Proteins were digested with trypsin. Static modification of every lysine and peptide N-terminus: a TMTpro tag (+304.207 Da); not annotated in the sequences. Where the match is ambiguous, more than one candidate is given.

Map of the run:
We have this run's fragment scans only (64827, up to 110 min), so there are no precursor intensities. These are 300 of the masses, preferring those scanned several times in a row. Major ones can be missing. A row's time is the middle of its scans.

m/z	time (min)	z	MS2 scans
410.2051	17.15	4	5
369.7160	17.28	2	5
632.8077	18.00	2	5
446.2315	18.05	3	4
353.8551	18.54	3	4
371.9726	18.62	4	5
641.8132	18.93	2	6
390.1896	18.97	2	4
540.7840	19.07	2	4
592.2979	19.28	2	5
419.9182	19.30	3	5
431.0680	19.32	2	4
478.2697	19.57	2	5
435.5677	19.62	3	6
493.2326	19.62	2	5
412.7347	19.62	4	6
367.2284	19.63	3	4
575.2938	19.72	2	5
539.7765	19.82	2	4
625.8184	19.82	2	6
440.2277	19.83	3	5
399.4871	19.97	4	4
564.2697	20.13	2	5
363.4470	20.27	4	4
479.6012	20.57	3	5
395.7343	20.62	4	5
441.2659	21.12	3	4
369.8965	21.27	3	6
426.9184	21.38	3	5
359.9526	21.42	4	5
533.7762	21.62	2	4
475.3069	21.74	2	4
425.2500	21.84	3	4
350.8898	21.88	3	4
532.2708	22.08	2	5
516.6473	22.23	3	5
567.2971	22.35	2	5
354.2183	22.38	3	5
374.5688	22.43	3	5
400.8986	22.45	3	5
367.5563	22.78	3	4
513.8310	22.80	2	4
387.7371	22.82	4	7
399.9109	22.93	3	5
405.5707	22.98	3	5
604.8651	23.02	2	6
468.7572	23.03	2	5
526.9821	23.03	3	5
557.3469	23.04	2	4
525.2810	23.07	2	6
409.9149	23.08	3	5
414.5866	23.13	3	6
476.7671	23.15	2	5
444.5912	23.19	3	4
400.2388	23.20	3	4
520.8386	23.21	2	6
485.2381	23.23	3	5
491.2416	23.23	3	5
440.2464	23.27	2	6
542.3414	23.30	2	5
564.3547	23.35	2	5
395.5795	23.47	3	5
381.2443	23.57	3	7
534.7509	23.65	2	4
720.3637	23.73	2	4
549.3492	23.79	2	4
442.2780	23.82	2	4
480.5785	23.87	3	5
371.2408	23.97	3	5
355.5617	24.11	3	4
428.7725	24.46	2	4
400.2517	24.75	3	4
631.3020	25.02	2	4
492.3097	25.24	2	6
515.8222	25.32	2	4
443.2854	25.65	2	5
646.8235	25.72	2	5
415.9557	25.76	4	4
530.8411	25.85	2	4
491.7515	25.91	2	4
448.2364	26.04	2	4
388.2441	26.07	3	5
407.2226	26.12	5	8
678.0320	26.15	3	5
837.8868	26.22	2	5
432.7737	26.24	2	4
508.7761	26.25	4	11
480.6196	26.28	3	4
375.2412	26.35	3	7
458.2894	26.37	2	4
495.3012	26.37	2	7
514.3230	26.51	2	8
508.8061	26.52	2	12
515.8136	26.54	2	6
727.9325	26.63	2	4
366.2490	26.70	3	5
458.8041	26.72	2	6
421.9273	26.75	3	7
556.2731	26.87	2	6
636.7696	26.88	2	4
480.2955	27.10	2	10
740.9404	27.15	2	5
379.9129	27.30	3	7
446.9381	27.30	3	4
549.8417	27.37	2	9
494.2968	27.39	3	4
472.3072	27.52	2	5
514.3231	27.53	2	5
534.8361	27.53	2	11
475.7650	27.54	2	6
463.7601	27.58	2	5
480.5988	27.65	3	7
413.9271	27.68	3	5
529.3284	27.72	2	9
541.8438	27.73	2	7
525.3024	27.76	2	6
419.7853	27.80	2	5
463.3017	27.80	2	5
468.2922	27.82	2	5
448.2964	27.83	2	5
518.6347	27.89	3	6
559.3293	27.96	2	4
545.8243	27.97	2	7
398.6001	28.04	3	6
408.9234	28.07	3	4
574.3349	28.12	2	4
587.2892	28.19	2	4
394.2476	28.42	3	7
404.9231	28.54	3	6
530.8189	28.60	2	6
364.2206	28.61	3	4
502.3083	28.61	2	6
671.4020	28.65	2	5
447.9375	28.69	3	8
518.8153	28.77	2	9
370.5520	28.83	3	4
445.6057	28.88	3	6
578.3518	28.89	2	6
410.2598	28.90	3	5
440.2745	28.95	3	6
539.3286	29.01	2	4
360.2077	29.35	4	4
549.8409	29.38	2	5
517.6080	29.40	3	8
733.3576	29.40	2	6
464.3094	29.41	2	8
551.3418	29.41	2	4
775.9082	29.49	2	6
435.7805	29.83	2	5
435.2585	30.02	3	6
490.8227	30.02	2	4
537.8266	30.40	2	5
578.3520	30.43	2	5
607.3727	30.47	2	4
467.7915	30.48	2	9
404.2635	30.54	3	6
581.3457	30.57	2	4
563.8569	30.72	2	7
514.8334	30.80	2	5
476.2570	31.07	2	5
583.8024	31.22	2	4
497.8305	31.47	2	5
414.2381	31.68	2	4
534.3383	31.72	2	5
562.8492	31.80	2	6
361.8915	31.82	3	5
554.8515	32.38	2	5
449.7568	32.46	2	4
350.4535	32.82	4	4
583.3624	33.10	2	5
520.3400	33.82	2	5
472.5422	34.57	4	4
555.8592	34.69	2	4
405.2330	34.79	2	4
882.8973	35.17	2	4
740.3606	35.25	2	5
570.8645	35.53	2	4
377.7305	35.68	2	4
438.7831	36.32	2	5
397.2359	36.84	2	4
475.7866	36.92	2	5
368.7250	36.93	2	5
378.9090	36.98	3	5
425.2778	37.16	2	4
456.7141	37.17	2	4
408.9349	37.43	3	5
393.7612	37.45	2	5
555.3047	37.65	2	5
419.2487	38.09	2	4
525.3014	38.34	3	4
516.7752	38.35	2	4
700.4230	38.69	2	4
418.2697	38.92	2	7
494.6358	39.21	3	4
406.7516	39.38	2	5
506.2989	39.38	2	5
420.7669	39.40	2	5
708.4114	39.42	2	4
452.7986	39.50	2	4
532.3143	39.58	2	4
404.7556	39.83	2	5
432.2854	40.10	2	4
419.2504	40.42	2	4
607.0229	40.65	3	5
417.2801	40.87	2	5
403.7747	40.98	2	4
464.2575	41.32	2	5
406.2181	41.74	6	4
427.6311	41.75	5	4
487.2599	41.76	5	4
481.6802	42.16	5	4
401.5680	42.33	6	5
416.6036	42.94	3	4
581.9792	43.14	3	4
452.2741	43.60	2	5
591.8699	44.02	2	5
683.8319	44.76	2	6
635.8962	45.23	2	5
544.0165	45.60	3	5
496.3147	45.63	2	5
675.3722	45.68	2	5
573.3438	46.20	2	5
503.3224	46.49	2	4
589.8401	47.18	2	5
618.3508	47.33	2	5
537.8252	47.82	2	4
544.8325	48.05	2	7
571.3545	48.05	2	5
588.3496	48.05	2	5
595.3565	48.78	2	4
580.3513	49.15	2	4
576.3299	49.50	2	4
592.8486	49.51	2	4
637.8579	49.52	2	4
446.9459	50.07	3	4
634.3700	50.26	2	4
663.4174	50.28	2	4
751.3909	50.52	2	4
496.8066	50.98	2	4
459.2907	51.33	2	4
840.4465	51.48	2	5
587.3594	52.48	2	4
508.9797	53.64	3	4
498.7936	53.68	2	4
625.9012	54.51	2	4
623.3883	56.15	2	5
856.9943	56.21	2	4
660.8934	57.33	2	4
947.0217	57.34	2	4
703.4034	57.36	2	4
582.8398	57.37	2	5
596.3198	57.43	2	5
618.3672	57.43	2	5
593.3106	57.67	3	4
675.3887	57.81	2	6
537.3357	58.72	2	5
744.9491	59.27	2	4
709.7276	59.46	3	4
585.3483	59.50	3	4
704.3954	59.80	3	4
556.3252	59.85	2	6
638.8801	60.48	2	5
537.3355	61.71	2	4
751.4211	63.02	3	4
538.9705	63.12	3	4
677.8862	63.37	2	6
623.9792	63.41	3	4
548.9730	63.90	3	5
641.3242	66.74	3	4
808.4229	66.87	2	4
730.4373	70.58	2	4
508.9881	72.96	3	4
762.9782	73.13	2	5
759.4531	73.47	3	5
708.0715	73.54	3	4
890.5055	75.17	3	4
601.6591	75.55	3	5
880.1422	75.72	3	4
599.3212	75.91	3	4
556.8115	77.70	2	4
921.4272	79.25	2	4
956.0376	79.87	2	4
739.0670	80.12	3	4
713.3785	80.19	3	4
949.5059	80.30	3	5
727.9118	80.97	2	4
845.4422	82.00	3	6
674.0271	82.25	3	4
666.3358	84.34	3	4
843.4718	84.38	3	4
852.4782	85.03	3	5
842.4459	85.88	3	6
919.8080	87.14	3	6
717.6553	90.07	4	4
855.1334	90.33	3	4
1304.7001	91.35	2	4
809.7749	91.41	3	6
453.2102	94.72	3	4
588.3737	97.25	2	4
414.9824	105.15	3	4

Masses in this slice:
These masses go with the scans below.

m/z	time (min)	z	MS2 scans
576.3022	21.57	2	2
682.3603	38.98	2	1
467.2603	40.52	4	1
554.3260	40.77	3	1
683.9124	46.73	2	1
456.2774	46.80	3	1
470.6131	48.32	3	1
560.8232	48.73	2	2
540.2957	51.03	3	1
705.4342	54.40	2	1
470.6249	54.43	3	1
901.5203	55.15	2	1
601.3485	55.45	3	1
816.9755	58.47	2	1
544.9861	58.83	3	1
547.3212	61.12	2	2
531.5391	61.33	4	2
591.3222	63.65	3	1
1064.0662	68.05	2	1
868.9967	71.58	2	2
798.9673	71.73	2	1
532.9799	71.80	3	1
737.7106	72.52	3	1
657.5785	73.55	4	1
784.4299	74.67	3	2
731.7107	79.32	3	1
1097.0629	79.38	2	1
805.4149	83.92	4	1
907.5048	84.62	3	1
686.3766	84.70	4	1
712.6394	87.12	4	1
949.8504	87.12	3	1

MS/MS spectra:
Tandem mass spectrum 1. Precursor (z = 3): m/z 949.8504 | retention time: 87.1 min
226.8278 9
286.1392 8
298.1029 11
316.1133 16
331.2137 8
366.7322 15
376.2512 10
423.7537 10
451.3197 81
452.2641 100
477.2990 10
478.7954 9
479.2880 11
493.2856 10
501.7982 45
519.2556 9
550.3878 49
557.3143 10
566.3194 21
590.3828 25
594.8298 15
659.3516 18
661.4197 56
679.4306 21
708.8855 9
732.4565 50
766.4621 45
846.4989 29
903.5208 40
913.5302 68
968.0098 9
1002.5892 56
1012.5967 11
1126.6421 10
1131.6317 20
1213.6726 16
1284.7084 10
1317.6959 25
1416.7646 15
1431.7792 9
Peaks accounted for: 451.3197 (y1 +K), 550.3878 (y2 +V), 679.4306 (y3 +E), 766.4621 (y4 +S), 913.5302 (y5 +F), 1012.5967 (y6 +V), 1126.6421 (y7 +N), 1213.6726 (y8 +S), 1284.7084 (y9 +A), 1431.7792 (y10 +F), 376.2512 (b1 +A), 477.2990 (b2 +T), 590.3828 (b3 +L), 661.4197 (b4 +A), 732.4565 (b5 +A), 846.4989 (b6 +N), 903.5208 (b7 +G), 1002.5892 (b8 +V), 1131.6317 (b9 +E), 1317.6959 (b11 +GE), 1416.7646 (b12 +V), 331.2137 (y3-H2O++), 286.1392 (internal-GVE), 298.1029 (internal-EGE-H2O), 316.1133 (internal-EGE)
Suggested sequence: ATLAANGVEGEVFASNVFSEVK (prob. 99%)

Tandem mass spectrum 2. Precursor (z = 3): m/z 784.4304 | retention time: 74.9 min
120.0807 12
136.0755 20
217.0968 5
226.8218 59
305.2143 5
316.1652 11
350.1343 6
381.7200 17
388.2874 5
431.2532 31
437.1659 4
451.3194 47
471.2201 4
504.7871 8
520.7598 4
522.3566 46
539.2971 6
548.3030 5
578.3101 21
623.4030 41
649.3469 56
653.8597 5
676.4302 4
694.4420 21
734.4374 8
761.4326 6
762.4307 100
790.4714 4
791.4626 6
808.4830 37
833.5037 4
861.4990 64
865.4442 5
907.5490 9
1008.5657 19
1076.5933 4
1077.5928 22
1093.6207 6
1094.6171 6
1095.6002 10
Peaks accounted for: 451.3194 (y1 +K), 522.3566 (y2 +A), 623.4030 (y3 +T), 694.4420 (y4 +A), 808.4830 (y5 +N), 907.5490 (y6 +V), 1093.6207 (y8 +GE), 578.3101 (b3 +GTN[Deamidated]), 649.3469 (b4 +A), 762.4307 (b5 +I), 861.4990 (b6 +V), 1008.5657 (b7 +F), 1095.6002 (b8 +S), 676.4302 (y4-H2O), 790.4714 (y5-H2O), 791.4626 (y5-NH3), 1076.5933 (y8-NH3), 1077.5928 (b8-H2O), 734.4374 (a5), 833.5037 (a6), 350.1343 (internal-YGE), 437.1659 (internal-SYGE), 120.0807 (Imm-F), 136.0755 (Imm-Y), 305.2143 (cleaved tag), 1094.6171 (y8 13C)
Suggested sequence: GTN[Deamidated]AIVFSYGEVNATAK (prob. 95%)

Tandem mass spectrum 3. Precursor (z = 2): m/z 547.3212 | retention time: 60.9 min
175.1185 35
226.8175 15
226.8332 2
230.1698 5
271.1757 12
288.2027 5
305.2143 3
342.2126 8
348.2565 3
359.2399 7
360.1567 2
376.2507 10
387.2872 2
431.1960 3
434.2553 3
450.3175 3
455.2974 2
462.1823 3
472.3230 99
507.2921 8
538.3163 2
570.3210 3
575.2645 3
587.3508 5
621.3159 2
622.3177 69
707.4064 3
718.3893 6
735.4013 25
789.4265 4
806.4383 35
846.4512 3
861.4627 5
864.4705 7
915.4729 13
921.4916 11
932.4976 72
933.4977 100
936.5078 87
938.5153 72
Peaks accounted for: 175.1185 (y1 +R), 288.2027 (y2 +L), 359.2399 (y3 +A), 472.3230 (y4 +I), 587.3508 (y5 +D), 718.3893 (y6 +M), 376.2507 (b1 +A), 507.2921 (b2 +M), 622.3177 (b3 +D), 735.4013 (b4 +I), 806.4383 (b5 +A), 271.1757 (y2-NH3), 342.2126 (y3-NH3), 455.2974 (y4-NH3), 570.3210 (y5-NH3), 348.2565 (a1), 707.4064 (a4), 538.3163 (parent-H2O++), 360.1567 (internal-MDI), 431.1960 (internal-MDIA), 305.2143 (cleaved tag)
Suggested sequence: AMDIALR (prob. 75%); alternatively AMDIAIR (prob. 20%)

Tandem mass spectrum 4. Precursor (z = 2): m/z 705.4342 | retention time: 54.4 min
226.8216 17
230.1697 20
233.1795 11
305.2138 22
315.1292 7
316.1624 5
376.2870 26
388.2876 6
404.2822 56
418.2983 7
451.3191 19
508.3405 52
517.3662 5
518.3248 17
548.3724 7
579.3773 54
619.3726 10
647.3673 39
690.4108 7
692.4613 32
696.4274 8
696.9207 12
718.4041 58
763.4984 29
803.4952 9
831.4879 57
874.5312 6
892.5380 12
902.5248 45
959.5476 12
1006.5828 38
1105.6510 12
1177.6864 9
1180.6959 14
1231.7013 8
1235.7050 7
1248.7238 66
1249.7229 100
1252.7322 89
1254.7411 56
Peaks accounted for: 451.3191 (y1 +K), 508.3405 (y2 +G), 579.3773 (y3 +A), 692.4613 (y4 +L), 763.4984 (y5 +A), 892.5380 (y6 +E), 1006.5828 (y7 +N), 404.2822 (b1 +V), 518.3248 (b2 +N), 647.3673 (b3 +E), 718.4041 (b4 +A), 831.4879 (b5 +L), 902.5248 (b6 +A), 959.5476 (b7 +G), 874.5312 (y6-H2O), 376.2870 (a1), 619.3726 (a3), 690.4108 (a4), 803.4952 (a5), 696.4274 (parent-H2O++), 696.9207 (parent-NH3++), 315.1292 (internal-NEA), 305.2138 (cleaved tag)
Suggested sequence: VNEALAGK (prob. 99%)

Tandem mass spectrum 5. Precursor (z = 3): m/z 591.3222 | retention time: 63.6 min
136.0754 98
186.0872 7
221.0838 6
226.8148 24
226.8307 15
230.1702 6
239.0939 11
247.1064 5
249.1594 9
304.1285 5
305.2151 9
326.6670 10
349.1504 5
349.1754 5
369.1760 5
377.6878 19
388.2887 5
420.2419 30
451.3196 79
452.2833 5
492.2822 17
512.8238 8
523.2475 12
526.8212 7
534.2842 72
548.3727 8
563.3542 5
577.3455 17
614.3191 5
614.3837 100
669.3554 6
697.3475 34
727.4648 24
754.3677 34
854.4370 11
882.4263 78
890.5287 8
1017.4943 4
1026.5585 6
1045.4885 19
Peaks accounted for: 451.3196 (y1 +K), 614.3837 (y2 +Y), 727.4648 (y3 +L), 890.5287 (y4 +Y), 420.2419 (b1 +N[Deamidated]), 534.2842 (b2 +N), 697.3475 (b3 +Y), 754.3677 (b4 +G), 882.4263 (b5 +Q), 1045.4885 (b6 +Y), 669.3554 (a3), 854.4370 (a5), 1017.4943 (a6), 186.0872 (internal-GQ), 349.1504 (internal-YGQ), 136.0754 (Imm-Y), 305.2151 (cleaved tag)
Suggested sequence: N[Deamidated]NYGQYLYK (prob. 98%)

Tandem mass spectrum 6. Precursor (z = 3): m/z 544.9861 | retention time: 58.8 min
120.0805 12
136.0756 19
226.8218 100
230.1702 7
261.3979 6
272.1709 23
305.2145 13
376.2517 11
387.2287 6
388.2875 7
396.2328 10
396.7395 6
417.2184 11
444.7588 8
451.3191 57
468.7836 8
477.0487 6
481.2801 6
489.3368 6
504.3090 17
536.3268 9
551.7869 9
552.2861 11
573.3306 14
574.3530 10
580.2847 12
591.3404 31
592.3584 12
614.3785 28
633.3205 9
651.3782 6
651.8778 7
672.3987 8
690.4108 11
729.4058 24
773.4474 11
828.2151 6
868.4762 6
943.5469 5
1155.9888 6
Peaks accounted for: 451.3191 (y1 +K), 614.3785 (y2 +Y), 729.4058 (y3 +D), 943.5469 (y5 +TL), 376.2517 (b1 +A), 504.3090 (b2 +Q), 591.3404 (b3 +S), 690.4108 (b4 +V), 573.3306 (b3-H2O), 672.3987 (b4-H2O), 773.4474 (b5-H2O), 136.0756 (Imm-Y), 305.2145 (cleaved tag)
Suggested sequence: AQSVTLDYK (prob. 99%)

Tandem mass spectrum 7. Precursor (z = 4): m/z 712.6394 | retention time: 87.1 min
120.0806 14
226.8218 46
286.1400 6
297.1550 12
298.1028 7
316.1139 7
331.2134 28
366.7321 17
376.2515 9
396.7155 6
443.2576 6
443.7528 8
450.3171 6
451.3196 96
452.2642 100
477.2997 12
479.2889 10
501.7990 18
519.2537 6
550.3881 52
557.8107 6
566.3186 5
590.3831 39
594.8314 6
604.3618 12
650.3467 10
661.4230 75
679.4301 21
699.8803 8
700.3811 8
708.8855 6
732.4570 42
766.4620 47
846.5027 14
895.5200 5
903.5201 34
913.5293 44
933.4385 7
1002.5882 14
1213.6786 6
The same neutral mass as scan 1, in a different charge state and at about the same time. Shared peaks include scan 1's b7, b8, y1, y2, y3, y4, y5 and y8.
Peaks accounted for: 451.3196 (y1 +K), 550.3881 (y2 +V), 679.4301 (y3 +E), 766.4620 (y4 +S), 913.5293 (y5 +F), 1213.6786 (y8 +SNV), 376.2515 (b1 +A), 477.2997 (b2 +T), 590.3831 (b3 +L), 661.4230 (b4 +A), 732.4570 (b5 +A), 846.5027 (b6 +N), 903.5201 (b7 +G), 1002.5882 (b8 +V), 331.2134 (y3-H2O++), 895.5200 (y5-H2O), 286.1400 (internal-GVE), 298.1028 (internal-EGE-H2O), 316.1139 (internal-EGE), 120.0806 (Imm-F)
Suggested sequence: ATLAANGVEGEVFASNVFSEVK (prob. 99%)

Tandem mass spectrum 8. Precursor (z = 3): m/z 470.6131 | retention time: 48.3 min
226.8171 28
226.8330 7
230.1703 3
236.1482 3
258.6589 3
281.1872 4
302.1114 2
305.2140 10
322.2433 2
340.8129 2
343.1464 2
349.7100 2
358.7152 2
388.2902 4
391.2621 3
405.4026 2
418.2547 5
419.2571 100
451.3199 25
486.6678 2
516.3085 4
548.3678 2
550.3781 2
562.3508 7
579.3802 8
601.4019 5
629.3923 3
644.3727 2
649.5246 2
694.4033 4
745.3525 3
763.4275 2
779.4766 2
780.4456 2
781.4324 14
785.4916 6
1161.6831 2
Peaks accounted for: 451.3199 (y1 +K), 579.3802 (y2 +Q), 694.4033 (y3 +D), 781.4324 (y4 +S), 419.2571 (b1 +N), 516.3085 (b2 +P), 629.3923 (b3 +L), 562.3508 (y2-NH3), 763.4275 (y4-H2O), 391.2621 (a1), 601.4019 (a3), 305.2140 (cleaved tag)
Suggested sequence: NPLSDQK (prob. 99%)

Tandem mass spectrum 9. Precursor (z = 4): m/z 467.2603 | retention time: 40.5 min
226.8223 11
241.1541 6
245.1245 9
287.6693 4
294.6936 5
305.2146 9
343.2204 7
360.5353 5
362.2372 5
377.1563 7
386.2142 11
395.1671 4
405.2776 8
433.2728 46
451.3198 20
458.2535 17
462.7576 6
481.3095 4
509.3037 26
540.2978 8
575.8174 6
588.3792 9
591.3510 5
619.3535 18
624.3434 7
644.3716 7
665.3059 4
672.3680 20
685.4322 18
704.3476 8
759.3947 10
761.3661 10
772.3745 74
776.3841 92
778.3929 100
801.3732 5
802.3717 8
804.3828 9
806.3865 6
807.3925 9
Peaks accounted for: 451.3198 (y1 +K), 588.3792 (y2 +H), 294.6936 (y2++), 685.4322 (y3 +P), 343.2204 (y3++), 540.2978 (y6++ +HEQ), 360.5353 (y6+++), 575.8174 (y7++ +A), 624.3434 (y8++ +P), 433.2728 (b1 +Q), 619.3535 (b2 +W), 462.7576 (b5++ +PAH), 405.2776 (a1), 591.3510 (a2), 377.1563 (internal-HEQ-H2O), 395.1671 (internal-HEQ), 305.2146 (cleaved tag)
Suggested sequence: QWPAHEQPHK (prob. 99%)

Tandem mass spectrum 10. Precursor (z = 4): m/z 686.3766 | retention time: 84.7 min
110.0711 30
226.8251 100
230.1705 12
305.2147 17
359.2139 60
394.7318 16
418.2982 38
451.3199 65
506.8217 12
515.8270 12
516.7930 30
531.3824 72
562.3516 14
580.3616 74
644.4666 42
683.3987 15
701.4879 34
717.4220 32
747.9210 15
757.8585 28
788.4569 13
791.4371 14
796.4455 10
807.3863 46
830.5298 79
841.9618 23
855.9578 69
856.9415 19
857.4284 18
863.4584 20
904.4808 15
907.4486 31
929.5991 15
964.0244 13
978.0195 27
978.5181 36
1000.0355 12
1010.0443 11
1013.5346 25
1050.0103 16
Peaks accounted for: 451.3199 (y1 +K), 580.3616 (y2 +E), 717.4220 (y3 +H), 359.2139 (y3++), 788.4569 (y4 +A), 394.7318 (y4++), 516.7930 (y6++ +PF), 757.8585 (y10++), 807.3863 (y11++ +V), 907.4486 (y13++ +TV), 1050.0103 (y16++ +GEV), 418.2982 (b1 +I), 531.3824 (b2 +L), 644.4666 (b3 +I), 701.4879 (b4 +G), 830.5298 (b5 +E), 929.5991 (b6 +V), 562.3516 (y2-H2O), 110.0711 (Imm-H), 305.2147 (cleaved tag)
Suggested sequence: ILIGEVTVVDESEPFAHEK, carrying a sodium ion in place of a proton (+21.982 Da) at an undetermined site (prob. 90%)

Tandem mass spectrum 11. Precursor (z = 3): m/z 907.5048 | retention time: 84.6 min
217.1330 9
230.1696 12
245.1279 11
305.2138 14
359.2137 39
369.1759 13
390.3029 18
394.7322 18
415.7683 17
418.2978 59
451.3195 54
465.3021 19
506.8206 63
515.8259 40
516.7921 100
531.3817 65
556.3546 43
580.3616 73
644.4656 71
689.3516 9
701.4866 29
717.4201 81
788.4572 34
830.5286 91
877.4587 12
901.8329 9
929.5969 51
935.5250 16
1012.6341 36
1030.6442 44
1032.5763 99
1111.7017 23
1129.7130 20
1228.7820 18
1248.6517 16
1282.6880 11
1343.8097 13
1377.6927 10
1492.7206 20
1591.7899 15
Compared with scan 10, this peptide measures about 21.98 Da lighter. The peaks in common include scan 10's b6, y1, y2, y3, y3++, y4, y4++ and y6++.
Peaks accounted for: 451.3195 (y1 +K), 580.3616 (y2 +E), 717.4201 (y3 +H), 359.2137 (y3++), 788.4572 (y4 +A), 394.7322 (y4++), 935.5250 (y5 +F), 1032.5763 (y6 +P), 516.7921 (y6++), 1248.6517 (y8 +SE), 1377.6927 (y9 +E), 689.3516 (y9++), 1492.7206 (y10 +D), 1591.7899 (y11 +V), 418.2978 (b1 +I), 531.3817 (b2 +L), 644.4656 (b3 +I), 701.4866 (b4 +G), 830.5286 (b5 +E), 929.5969 (b6 +V), 1030.6442 (b7 +T), 1129.7130 (b8 +V), 1228.7820 (b9 +V), 1343.8097 (b10 +D), 1012.6341 (b7-H2O), 1111.7017 (b8-H2O), 390.3029 (a1), 901.8329 (parent-NH3+++), 217.1330 (internal-PF-CO), 245.1279 (internal-PF), 305.2138 (cleaved tag)
Suggested sequence: ILIGEVTVVDESEPFAHEK (prob. 99%)

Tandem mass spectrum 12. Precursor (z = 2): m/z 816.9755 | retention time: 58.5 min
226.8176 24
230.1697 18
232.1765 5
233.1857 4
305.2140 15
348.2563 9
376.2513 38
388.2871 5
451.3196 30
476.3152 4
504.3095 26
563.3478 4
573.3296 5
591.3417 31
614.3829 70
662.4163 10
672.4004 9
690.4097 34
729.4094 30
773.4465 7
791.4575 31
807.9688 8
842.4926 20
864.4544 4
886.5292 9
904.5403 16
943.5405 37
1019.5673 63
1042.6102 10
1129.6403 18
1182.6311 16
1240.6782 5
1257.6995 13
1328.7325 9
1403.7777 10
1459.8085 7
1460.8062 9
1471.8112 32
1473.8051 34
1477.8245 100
The same neutral mass as scan 6, at another charge and at about the same time. The peaks in common include scan 6's b1, b2, b3, b4, y1, y2, y3 and y5.
Peaks accounted for: 451.3196 (y1 +K), 614.3829 (y2 +Y), 729.4094 (y3 +D), 842.4926 (y4 +L), 943.5405 (y5 +T), 1042.6102 (y6 +V), 1129.6403 (y7 +S), 1257.6995 (y8 +Q), 376.2513 (b1 +A), 504.3095 (b2 +Q), 591.3417 (b3 +S), 690.4097 (b4 +V), 791.4575 (b5 +T), 904.5403 (b6 +L), 1019.5673 (b7 +D), 1182.6311 (b8 +Y), 1240.6782 (y8-NH3), 573.3296 (b3-H2O), 672.4004 (b4-H2O), 773.4465 (b5-H2O), 886.5292 (b6-H2O), 348.2563 (a1), 476.3152 (a2), 563.3478 (a3), 662.4163 (a4), 807.9688 (parent-H2O++), 305.2140 (cleaved tag)
Suggested sequence: AQSVTLDYK (prob. 99%)

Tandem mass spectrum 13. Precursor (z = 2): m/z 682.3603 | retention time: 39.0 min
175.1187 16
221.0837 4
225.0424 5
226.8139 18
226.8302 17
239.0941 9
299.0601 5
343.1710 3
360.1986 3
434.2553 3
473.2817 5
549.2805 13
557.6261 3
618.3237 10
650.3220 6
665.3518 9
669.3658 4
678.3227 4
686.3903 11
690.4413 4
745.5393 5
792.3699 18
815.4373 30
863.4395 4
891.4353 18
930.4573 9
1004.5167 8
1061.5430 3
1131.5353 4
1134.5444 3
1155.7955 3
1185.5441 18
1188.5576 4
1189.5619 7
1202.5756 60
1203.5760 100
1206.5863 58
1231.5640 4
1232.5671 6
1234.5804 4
Peaks accounted for: 175.1187 (y1 +R), 360.1986 (y3 +GQ), 473.2817 (y4 +I), 686.3903 (y6 +NV), 815.4373 (y7 +E), 930.4573 (y8 +D), 434.2553 (b1 +E), 549.2805 (b2 +D), 678.3227 (b3 +E), 792.3699 (b4 +N), 891.4353 (b5 +V), 1004.5167 (b6 +I), 1061.5430 (b7 +G), 343.1710 (y3-NH3), 669.3658 (y6-NH3), 650.3220 (a3), 863.4395 (a5)
Suggested sequence: EDENVIGQR (prob. 99%)

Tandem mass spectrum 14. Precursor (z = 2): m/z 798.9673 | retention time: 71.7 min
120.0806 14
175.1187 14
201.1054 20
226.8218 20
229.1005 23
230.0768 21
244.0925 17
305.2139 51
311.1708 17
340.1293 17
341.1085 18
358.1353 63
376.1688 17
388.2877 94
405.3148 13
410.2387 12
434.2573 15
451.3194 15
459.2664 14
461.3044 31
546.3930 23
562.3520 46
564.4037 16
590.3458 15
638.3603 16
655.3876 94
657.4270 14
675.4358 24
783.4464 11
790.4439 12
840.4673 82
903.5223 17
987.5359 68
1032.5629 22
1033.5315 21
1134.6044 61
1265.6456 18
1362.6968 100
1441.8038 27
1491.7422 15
Peaks accounted for: 451.3194 (y1 +K), 564.4037 (y2 +I), 434.2573 (b1 +E), 790.4439 (b4 +LGW), 1033.5315 (b6 +QD), 546.3930 (y2-H2O), 305.2139 (cleaved tag)
Suggested sequence: ELGWQDIK (prob. 90%)

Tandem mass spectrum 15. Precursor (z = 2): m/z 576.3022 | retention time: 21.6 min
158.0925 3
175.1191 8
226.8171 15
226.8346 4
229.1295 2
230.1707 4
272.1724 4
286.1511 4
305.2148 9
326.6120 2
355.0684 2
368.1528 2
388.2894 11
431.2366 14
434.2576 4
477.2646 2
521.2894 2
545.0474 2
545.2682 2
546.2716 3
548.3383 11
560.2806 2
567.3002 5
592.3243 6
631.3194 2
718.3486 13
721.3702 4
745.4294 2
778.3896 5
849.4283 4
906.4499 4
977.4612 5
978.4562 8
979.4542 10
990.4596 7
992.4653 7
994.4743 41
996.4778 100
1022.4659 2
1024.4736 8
Peaks accounted for: 175.1191 (y1 +R), 431.2366 (y5), 560.2806 (y6 +Q[Deamidated]), 631.3194 (y7 +A), 718.3486 (y8 +S), 434.2576 (b1 +E), 521.2894 (b2 +S), 592.3243 (b3 +A), 721.3702 (b4 +Q[Deamidated]), 778.3896 (b5 +G), 849.4283 (b6 +A), 906.4499 (b7 +G), 158.0925 (y1-NH3), 229.1295 (y2-NH3), 286.1511 (y3-NH3), 567.3002 (parent-H2O++), 305.2148 (cleaved tag)
Suggested sequence: ESAQ[Deamidated]GAGAR (prob. 99%)

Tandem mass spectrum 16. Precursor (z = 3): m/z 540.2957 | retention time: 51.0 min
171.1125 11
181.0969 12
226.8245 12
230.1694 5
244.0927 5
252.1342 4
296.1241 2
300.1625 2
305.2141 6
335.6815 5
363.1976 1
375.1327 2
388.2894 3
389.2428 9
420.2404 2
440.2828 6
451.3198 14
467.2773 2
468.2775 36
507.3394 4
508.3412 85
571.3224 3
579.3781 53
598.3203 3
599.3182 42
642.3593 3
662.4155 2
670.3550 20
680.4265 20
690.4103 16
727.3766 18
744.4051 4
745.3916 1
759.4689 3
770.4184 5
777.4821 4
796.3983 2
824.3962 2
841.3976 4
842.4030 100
Peaks accounted for: 451.3198 (y1 +K), 508.3412 (y2 +G), 579.3781 (y3 +A), 680.4265 (y4 +T), 777.4821 (y5 +P), 389.2428 (y5++), 468.2775 (b1 +Y), 599.3182 (b2 +M), 670.3550 (b3 +A), 727.3766 (b4 +G), 842.4030 (b5 +D), 662.4155 (y4-H2O), 759.4689 (y5-H2O), 824.3962 (b5-H2O), 440.2828 (a1), 571.3224 (a2), 642.3593 (a3), 244.0927 (internal-AGD), 375.1327 (internal-MAGD), 305.2141 (cleaved tag)
Suggested sequence: YMAGDPTAGK (prob. 99%)

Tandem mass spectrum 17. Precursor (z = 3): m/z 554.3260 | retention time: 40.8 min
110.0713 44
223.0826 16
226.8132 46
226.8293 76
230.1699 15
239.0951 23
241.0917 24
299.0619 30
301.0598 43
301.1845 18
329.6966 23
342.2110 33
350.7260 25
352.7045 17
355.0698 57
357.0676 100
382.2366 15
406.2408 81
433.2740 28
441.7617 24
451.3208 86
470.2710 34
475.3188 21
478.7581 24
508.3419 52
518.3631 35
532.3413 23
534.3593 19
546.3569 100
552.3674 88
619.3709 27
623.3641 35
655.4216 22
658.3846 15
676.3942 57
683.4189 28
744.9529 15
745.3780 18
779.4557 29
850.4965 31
Peaks accounted for: 451.3208 (y1 +K), 508.3419 (y2 +G), 623.3641 (y3 +D), 779.4557 (y5 +GV), 850.4965 (y6 +A), 433.2740 (b2 +AG), 546.3569 (b3 +L), 683.4189 (b4 +H), 342.2110 (b4++), 406.2408 (b5++ +Q), 441.7617 (b6++ +A), 470.2710 (b7++ +G), 518.3631 (a3), 655.4216 (a4), 110.0713 (Imm-H)
Suggested sequence: AGLHQAGVDGK (prob. 99%)

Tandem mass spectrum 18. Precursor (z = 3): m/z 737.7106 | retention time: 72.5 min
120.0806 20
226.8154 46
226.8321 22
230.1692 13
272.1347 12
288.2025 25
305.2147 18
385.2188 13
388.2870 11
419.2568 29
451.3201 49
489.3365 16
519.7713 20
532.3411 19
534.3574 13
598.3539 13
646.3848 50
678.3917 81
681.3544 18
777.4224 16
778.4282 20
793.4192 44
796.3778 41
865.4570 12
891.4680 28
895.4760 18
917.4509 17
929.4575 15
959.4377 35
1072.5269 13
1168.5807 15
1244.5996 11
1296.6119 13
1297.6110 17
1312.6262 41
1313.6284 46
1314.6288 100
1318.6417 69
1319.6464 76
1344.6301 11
Peaks accounted for: 451.3201 (y1 +K), 598.3539 (y2 +M[Oxidation]), 929.4575 (y5 +SDE), 1318.6417 (y8 +FEL), 419.2568 (b1 +N), 532.3411 (b2 +L), 646.3848 (b3 +N), 777.4224 (b4 +M), 891.4680 (b5 +N), 534.3574 (y2-CH4SO), 778.4282 (y4-CH4SO), 865.4570 (y5-CH4SO), 120.0806 (Imm-F), 305.2147 (cleaved tag), 1319.6464 (y8 13C)
Suggested sequence: NLNMNFELSDEM[Oxidation]K isolated at M+2 (prob. 99%)

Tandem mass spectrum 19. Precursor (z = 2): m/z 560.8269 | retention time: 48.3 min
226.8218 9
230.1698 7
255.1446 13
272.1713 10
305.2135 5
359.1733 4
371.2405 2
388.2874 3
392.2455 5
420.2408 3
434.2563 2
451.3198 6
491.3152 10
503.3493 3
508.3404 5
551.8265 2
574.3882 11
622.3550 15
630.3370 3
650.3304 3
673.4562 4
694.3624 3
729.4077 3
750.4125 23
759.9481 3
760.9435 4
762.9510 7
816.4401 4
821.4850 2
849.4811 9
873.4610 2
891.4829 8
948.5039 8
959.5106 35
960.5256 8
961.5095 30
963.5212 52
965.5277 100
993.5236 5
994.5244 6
Peaks accounted for: 272.1713 (y2 +PR), 371.2405 (y3 +V), 630.3370 (y5 +MQ), 729.4077 (y6 +V), 392.2455 (b1 +S), 491.3152 (b2 +V), 622.3550 (b3 +M), 750.4125 (b4 +Q), 849.4811 (b5 +V), 255.1446 (y2-NH3), 821.4850 (a5), 551.8265 (parent-H2O++), 359.1733 (internal-VMQ), 305.2135 (cleaved tag)
Suggested sequence: SVMQVPR (prob. 95%)

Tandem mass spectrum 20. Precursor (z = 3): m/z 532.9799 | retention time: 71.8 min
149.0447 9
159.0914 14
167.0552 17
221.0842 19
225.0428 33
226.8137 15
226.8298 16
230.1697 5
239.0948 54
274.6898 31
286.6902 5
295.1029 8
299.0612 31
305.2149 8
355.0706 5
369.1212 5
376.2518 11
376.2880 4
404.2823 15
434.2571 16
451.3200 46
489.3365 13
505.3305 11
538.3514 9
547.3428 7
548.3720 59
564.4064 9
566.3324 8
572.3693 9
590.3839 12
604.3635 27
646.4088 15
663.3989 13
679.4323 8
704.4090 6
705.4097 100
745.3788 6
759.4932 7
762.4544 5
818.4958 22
Same neutral mass as scan 14, at another charge and at about the same time. Recurring here: scan 14's b1, y1 and y2.
Peaks accounted for: 451.3200 (y1 +K), 564.4064 (y2 +I), 679.4323 (y3 +D), 434.2571 (b1 +E), 547.3428 (b2 +L), 604.3635 (b3 +G), 159.0914 (Imm-W), 305.2149 (cleaved tag)
Suggested sequence: ELGWQDIK (prob. 99%)

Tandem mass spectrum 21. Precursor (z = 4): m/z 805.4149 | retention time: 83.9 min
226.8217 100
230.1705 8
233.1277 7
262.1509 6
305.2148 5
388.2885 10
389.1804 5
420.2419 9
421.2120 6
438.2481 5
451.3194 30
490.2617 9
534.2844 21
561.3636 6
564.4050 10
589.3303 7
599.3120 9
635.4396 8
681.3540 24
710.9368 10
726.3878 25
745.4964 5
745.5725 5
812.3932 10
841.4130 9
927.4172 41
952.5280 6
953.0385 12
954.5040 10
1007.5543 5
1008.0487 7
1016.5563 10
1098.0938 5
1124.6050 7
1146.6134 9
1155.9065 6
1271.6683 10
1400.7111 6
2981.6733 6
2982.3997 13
Peaks accounted for: 262.1509 (y2 +SR), 490.2617 (y4 +VE), 589.3303 (y5 +V), 726.3878 (y6 +H), 841.4130 (y7 +D), 421.2120 (y7++), 954.5040 (y8 +L), 1124.6050 (y10 +GL), 1271.6683 (y11 +F), 1400.7111 (y12 +E), 952.5280 (y14++ +AK), 1016.5563 (y15++ +Q), 1098.0938 (y16++ +Y), 1146.6134 (y17++ +P), 420.2419 (b1 +D), 534.2844 (b2 +N), 681.3540 (b3 +F), 812.3932 (b4 +M), 927.4172 (b5 +D), 1007.5543 (y15-H2O++), 1008.0487 (y15-NH3++), 389.1804 (internal-PYQ), 305.2148 (cleaved tag)
Suggested sequence: DNFMDPYQAKEFGLLDHVVESR (prob. 50%); alternatively DNFMDPYQAKEFGLIDHVVESR (prob. 50%)

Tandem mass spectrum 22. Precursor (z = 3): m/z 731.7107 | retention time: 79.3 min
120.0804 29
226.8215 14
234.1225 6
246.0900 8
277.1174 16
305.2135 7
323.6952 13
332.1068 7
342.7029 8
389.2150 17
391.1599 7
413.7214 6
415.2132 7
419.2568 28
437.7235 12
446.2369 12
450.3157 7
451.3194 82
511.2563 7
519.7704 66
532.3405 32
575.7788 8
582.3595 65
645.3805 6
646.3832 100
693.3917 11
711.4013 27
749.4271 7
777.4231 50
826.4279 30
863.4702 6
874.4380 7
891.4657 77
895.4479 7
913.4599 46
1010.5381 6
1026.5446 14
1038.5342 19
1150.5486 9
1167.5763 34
Peaks accounted for: 451.3194 (y1 +K), 582.3595 (y2 +M), 711.4013 (y3 +E), 826.4279 (y4 +D), 413.7214 (y4++), 913.4599 (y5 +S), 1026.5446 (y6 +L), 419.2568 (b1 +N), 532.3405 (b2 +L), 646.3832 (b3 +N), 777.4231 (b4 +M), 891.4657 (b5 +N), 1038.5342 (b6 +F), 1167.5763 (b7 +E), 693.3917 (y3-H2O), 895.4479 (y5-H2O), 874.4380 (b5-NH3), 1150.5486 (b7-NH3), 749.4271 (a4), 863.4702 (a5), 1010.5381 (a6), 246.0900 (internal-NM), 277.1174 (internal-FE), 332.1068 (internal-SDE), 391.1599 (internal-NFE), 120.0804 (Imm-F), 305.2135 (cleaved tag)
Suggested sequence: NLNMNFELSDEMK (prob. 99%)

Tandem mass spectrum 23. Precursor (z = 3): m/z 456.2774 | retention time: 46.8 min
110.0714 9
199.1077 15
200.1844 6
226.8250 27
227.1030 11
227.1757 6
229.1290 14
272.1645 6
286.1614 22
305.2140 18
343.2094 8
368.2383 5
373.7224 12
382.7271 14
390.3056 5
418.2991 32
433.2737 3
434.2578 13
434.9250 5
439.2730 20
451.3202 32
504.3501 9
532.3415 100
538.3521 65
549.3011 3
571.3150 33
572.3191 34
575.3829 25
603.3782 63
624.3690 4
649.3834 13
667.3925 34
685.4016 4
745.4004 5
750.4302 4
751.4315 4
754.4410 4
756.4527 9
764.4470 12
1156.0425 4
Peaks accounted for: 451.3202 (y1 +K), 538.3521 (y2 +S), 667.3925 (y3 +E), 764.4470 (y4 +P), 382.7271 (y4++), 418.2991 (b1 +L), 532.3415 (b2 +N), 603.3782 (b3 +A), 649.3834 (y3-H2O), 373.7224 (y4-H2O++), 390.3056 (a1), 504.3501 (a2), 575.3829 (a3), 199.1077 (internal-PE-CO), 227.1030 (internal-PE), 305.2140 (cleaved tag)
Suggested sequence: LNAPESK (prob. 99%)

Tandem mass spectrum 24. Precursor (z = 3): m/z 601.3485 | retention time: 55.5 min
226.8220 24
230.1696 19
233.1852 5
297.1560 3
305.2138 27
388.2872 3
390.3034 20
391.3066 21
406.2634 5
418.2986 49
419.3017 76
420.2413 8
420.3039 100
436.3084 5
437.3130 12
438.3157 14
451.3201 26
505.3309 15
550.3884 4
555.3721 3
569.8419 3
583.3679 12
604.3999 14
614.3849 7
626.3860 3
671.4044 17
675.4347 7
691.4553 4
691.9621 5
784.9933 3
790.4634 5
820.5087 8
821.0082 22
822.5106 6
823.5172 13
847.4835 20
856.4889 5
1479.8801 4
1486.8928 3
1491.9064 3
Peaks accounted for: 451.3201 (y1 +K), 614.3849 (y2 +Y), 671.4044 (y3 +G), 856.4889 (y5 +GQ), 406.2634 (b1 +T), 505.3309 (b2 +V), 604.3999 (b3 +V), 675.4347 (b4 +A), 790.4634 (b5 +D), 847.4835 (b6 +G), 305.2138 (cleaved tag)
Suggested sequence: TVVADGVGQGYK (prob. 99%)

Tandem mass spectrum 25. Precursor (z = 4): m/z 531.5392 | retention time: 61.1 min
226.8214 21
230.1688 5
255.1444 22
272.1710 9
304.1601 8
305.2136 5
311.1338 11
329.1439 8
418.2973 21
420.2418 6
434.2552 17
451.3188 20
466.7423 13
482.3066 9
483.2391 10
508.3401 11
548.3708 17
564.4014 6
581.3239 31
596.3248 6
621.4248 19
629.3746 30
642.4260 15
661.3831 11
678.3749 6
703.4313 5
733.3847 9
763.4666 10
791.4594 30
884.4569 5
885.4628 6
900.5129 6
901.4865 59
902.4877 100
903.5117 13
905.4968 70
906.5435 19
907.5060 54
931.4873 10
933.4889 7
Peaks accounted for: 483.2391 (y4), 596.3248 (y5 +L), 733.3847 (y6 +H), 418.2973 (b1 +I), 642.4260 (b3-NH3), 305.2136 (cleaved tag)
Suggested sequence: ILQDM[Oxidation]GAEVIHLGHNR (prob. 90%)

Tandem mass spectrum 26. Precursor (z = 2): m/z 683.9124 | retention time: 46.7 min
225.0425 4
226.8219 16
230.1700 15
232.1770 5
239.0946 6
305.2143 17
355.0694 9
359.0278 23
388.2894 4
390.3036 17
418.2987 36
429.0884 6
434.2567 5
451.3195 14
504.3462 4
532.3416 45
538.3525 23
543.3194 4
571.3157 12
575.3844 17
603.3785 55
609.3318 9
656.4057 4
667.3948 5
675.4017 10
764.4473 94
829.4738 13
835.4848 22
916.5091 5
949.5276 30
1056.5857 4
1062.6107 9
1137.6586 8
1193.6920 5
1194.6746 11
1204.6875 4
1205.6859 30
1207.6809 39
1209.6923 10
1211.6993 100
The same neutral mass as scan 23, in a different charge state and at about the same time. Recurring here: that scan's b1, b2, b3, y1, y2, y3 and y4.
Peaks accounted for: 451.3195 (y1 +K), 538.3525 (y2 +S), 667.3948 (y3 +E), 764.4473 (y4 +P), 835.4848 (y5 +A), 949.5276 (y6 +N), 418.2987 (b1 +L), 532.3416 (b2 +N), 603.3785 (b3 +A), 829.4738 (b5 +PE), 916.5091 (b6 +S), 390.3036 (a1), 504.3462 (a2), 575.3844 (a3), 675.4017 (parent-NH3++), 305.2143 (cleaved tag)
Suggested sequence: LNAPESK (prob. 99%)

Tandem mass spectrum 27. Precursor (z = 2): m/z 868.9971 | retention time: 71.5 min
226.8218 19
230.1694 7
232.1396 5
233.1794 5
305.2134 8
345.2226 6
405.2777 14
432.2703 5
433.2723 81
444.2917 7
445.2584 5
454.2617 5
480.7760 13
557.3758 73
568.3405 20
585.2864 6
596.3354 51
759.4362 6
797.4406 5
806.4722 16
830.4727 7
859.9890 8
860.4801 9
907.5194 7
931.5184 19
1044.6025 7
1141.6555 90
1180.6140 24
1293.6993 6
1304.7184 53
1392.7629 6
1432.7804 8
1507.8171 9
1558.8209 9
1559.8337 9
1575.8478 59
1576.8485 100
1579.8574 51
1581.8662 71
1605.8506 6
Peaks accounted for: 232.1396 (y2 +GR), 345.2226 (y3 +I), 444.2917 (y4 +V), 557.3758 (y5 +I), 759.4362 (y7 +SD), 830.4727 (y8 +A), 931.5184 (y9 +T), 1044.6025 (y10 +I), 1141.6555 (y11 +P), 1304.7184 (y12 +Y), 433.2723 (b1 +Q), 596.3354 (b2 +Y), 806.4722 (b4 +PI), 907.5194 (b5 +T), 1180.6140 (b8 +ASD), 1293.6993 (b9 +I), 1392.7629 (b10 +V), 405.2777 (a1), 568.3405 (a2), 859.9890 (parent-H2O++), 860.4801 (parent-NH3++), 585.2864 (internal-PITASD), 305.2134 (cleaved tag)
Suggested sequence: QYPITASDIVIGR (prob. 99%)

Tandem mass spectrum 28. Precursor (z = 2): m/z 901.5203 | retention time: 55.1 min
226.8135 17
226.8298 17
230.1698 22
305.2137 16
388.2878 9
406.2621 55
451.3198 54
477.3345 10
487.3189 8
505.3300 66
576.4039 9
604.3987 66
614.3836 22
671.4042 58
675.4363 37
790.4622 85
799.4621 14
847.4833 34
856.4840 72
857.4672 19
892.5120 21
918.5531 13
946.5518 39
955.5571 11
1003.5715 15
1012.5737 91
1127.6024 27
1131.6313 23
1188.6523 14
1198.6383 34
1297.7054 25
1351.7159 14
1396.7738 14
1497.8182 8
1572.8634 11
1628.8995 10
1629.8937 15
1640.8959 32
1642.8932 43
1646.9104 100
Same neutral mass as scan 24, in a different charge state and at about the same time. Shared peaks include scan 24's b3, b4, b5, b6, y1, y2, y3 and y5.
Peaks accounted for: 451.3198 (y1 +K), 614.3836 (y2 +Y), 671.4042 (y3 +G), 799.4621 (y4 +Q), 856.4840 (y5 +G), 955.5571 (y6 +V), 1012.5737 (y7 +G), 1127.6024 (y8 +D), 1198.6383 (y9 +A), 1297.7054 (y10 +V), 1396.7738 (y11 +V), 406.2621 (b1 +T), 505.3300 (b2 +V), 604.3987 (b3 +V), 675.4363 (b4 +A), 790.4622 (b5 +D), 847.4833 (b6 +G), 946.5518 (b7 +V), 1003.5715 (b8 +G), 1131.6313 (b9 +Q), 1188.6523 (b10 +G), 1351.7159 (b11 +Y), 487.3189 (b2-H2O), 477.3345 (a2), 576.4039 (a3), 918.5531 (a7), 892.5120 (parent-H2O++), 305.2137 (cleaved tag)
Suggested sequence: TVVADGVGQGYK (prob. 99%)

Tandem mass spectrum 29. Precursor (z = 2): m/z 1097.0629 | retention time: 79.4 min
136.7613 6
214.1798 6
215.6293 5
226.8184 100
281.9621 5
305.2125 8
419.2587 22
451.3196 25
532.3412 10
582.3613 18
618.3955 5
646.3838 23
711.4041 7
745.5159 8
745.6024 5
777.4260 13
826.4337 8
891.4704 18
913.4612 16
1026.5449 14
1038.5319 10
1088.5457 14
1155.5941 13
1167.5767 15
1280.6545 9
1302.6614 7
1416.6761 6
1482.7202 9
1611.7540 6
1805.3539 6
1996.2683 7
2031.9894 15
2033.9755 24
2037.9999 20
The same neutral mass as scan 22, at another charge and at about the same time. The peaks in common include that scan's b6, b7, y1, y2, y3, y4, y5 and y6.
Peaks accounted for: 451.3196 (y1 +K), 582.3613 (y2 +M), 711.4041 (y3 +E), 826.4337 (y4 +D), 913.4612 (y5 +S), 1026.5449 (y6 +L), 1155.5941 (y7 +E), 1302.6614 (y8 +F), 419.2587 (b1 +N), 532.3412 (b2 +L), 646.3838 (b3 +N), 777.4260 (b4 +M), 891.4704 (b5 +N), 1038.5319 (b6 +F), 1167.5767 (b7 +E), 1280.6545 (b8 +L), 1482.7202 (b10 +SD), 1611.7540 (b11 +E), 618.3955 (a3), 1088.5457 (parent-NH3++), 305.2125 (cleaved tag)
Suggested sequence: NLNMNFELSDEMK (prob. 99%)

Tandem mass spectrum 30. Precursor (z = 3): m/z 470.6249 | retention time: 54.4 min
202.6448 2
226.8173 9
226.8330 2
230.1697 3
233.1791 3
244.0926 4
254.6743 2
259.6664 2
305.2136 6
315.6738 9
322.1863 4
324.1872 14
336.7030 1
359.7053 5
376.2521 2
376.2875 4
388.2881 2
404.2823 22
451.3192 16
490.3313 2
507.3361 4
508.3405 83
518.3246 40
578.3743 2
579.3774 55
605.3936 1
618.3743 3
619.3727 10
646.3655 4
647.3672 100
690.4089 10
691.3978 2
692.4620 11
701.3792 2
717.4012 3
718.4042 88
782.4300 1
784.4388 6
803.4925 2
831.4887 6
Same neutral mass as scan 4, at another charge and at about the same time. The peaks in common include scan 4's b2, b3, b4, b5, y1, y2, y3 and y4.
Peaks accounted for: 451.3192 (y1 +K), 508.3405 (y2 +G), 254.6743 (y2++), 579.3774 (y3 +A), 692.4620 (y4 +L), 404.2823 (b1 +V), 518.3246 (b2 +N), 647.3672 (b3 +E), 718.4042 (b4 +A), 831.4887 (b5 +L), 701.3792 (b4-NH3), 376.2875 (a1), 490.3313 (a2), 619.3727 (a3), 690.4089 (a4), 803.4925 (a5), 244.0926 (internal-NE), 305.2136 (cleaved tag)
Suggested sequence: VNEALAGK (prob. 99%)

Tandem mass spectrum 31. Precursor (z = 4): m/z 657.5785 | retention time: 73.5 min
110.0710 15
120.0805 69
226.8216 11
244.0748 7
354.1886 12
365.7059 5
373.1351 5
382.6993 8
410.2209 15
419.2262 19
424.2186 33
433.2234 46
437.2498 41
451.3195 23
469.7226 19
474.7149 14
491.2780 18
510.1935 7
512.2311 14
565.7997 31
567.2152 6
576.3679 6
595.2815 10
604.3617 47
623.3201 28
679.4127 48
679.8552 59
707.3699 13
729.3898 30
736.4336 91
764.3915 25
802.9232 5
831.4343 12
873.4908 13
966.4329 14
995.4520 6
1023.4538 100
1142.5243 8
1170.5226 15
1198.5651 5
Peaks accounted for: -
Suggested sequence: no peptide assigned

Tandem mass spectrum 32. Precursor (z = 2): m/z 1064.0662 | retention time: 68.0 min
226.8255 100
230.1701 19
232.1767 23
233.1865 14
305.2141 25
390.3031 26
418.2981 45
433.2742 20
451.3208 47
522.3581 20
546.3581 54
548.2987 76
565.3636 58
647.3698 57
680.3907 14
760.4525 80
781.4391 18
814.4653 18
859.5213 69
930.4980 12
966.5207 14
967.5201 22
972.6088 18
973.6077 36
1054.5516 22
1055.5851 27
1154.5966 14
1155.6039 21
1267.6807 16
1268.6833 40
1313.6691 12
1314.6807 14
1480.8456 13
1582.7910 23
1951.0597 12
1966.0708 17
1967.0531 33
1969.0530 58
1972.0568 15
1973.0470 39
Peaks accounted for: 451.3208 (y1 +K), 522.3581 (y2 +A), 814.4653 (y4 +YE), 418.2981 (b1 +I), 546.3581 (b2 +Q), 1313.6691 (b9), 390.3031 (a1), 305.2141 (cleaved tag), 1314.6807 (b9 13C)
Suggested sequence: IQPSGTFYDYEAK (prob. 90%)
Likely co-fragmented peptide: GADVLVLTSGQTDNK/2 at m/z 1063.60, with 433.2742 (b2), 548.2987 (b3), 565.3636 (y2), 647.3698 (b4), 680.3907 (y3), 760.4525 (b5), 781.4391 (y4), 859.5213 (b6), 966.5207 (y6), 972.6088 (b7), 1154.5966 (y8), 1267.6807 (y9)

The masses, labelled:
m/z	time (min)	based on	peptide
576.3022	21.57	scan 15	ESAQ[Deamidated]GAGAR
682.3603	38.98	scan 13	EDENVIGQR
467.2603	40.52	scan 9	QWPAHEQPHK
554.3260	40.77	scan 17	AGLHQAGVDGK
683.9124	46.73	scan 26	LNAPESK
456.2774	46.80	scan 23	LNAPESK
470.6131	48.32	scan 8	NPLSDQK
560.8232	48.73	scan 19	SVMQVPR
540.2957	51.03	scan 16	YMAGDPTAGK
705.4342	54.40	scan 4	VNEALAGK
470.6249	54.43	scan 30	VNEALAGK
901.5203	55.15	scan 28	TVVADGVGQGYK
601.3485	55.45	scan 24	TVVADGVGQGYK
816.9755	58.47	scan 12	AQSVTLDYK
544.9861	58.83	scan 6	AQSVTLDYK
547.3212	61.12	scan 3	AMDIALR (I or L uncertain)
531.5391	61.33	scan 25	ILQDM[Oxidation]GAEVIHLGHNR
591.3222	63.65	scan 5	N[Deamidated]NYGQYLYK
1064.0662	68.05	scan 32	IQPSGTFYDYEAK
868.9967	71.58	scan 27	QYPITASDIVIGR
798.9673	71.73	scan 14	ELGWQDIK
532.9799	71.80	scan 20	ELGWQDIK
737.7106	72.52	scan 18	NLNMNFELSDEM[Oxidation]K isolated at M+2
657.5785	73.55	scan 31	not assigned
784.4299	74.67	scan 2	GTN[Deamidated]AIVFSYGEVNATAK
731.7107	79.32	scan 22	NLNMNFELSDEMK
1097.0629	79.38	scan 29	NLNMNFELSDEMK
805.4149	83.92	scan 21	DNFMDPYQAKEFGLLDHVVESR (I or L uncertain)
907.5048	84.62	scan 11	ILIGEVTVVDESEPFAHEK
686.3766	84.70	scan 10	ILIGEVTVVDESEPFAHEK + a sodium ion in place of a proton (+21.982 Da) (site open)
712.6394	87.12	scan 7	ATLAANGVEGEVFASNVFSEVK
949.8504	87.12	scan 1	ATLAANGVEGEVFASNVFSEVK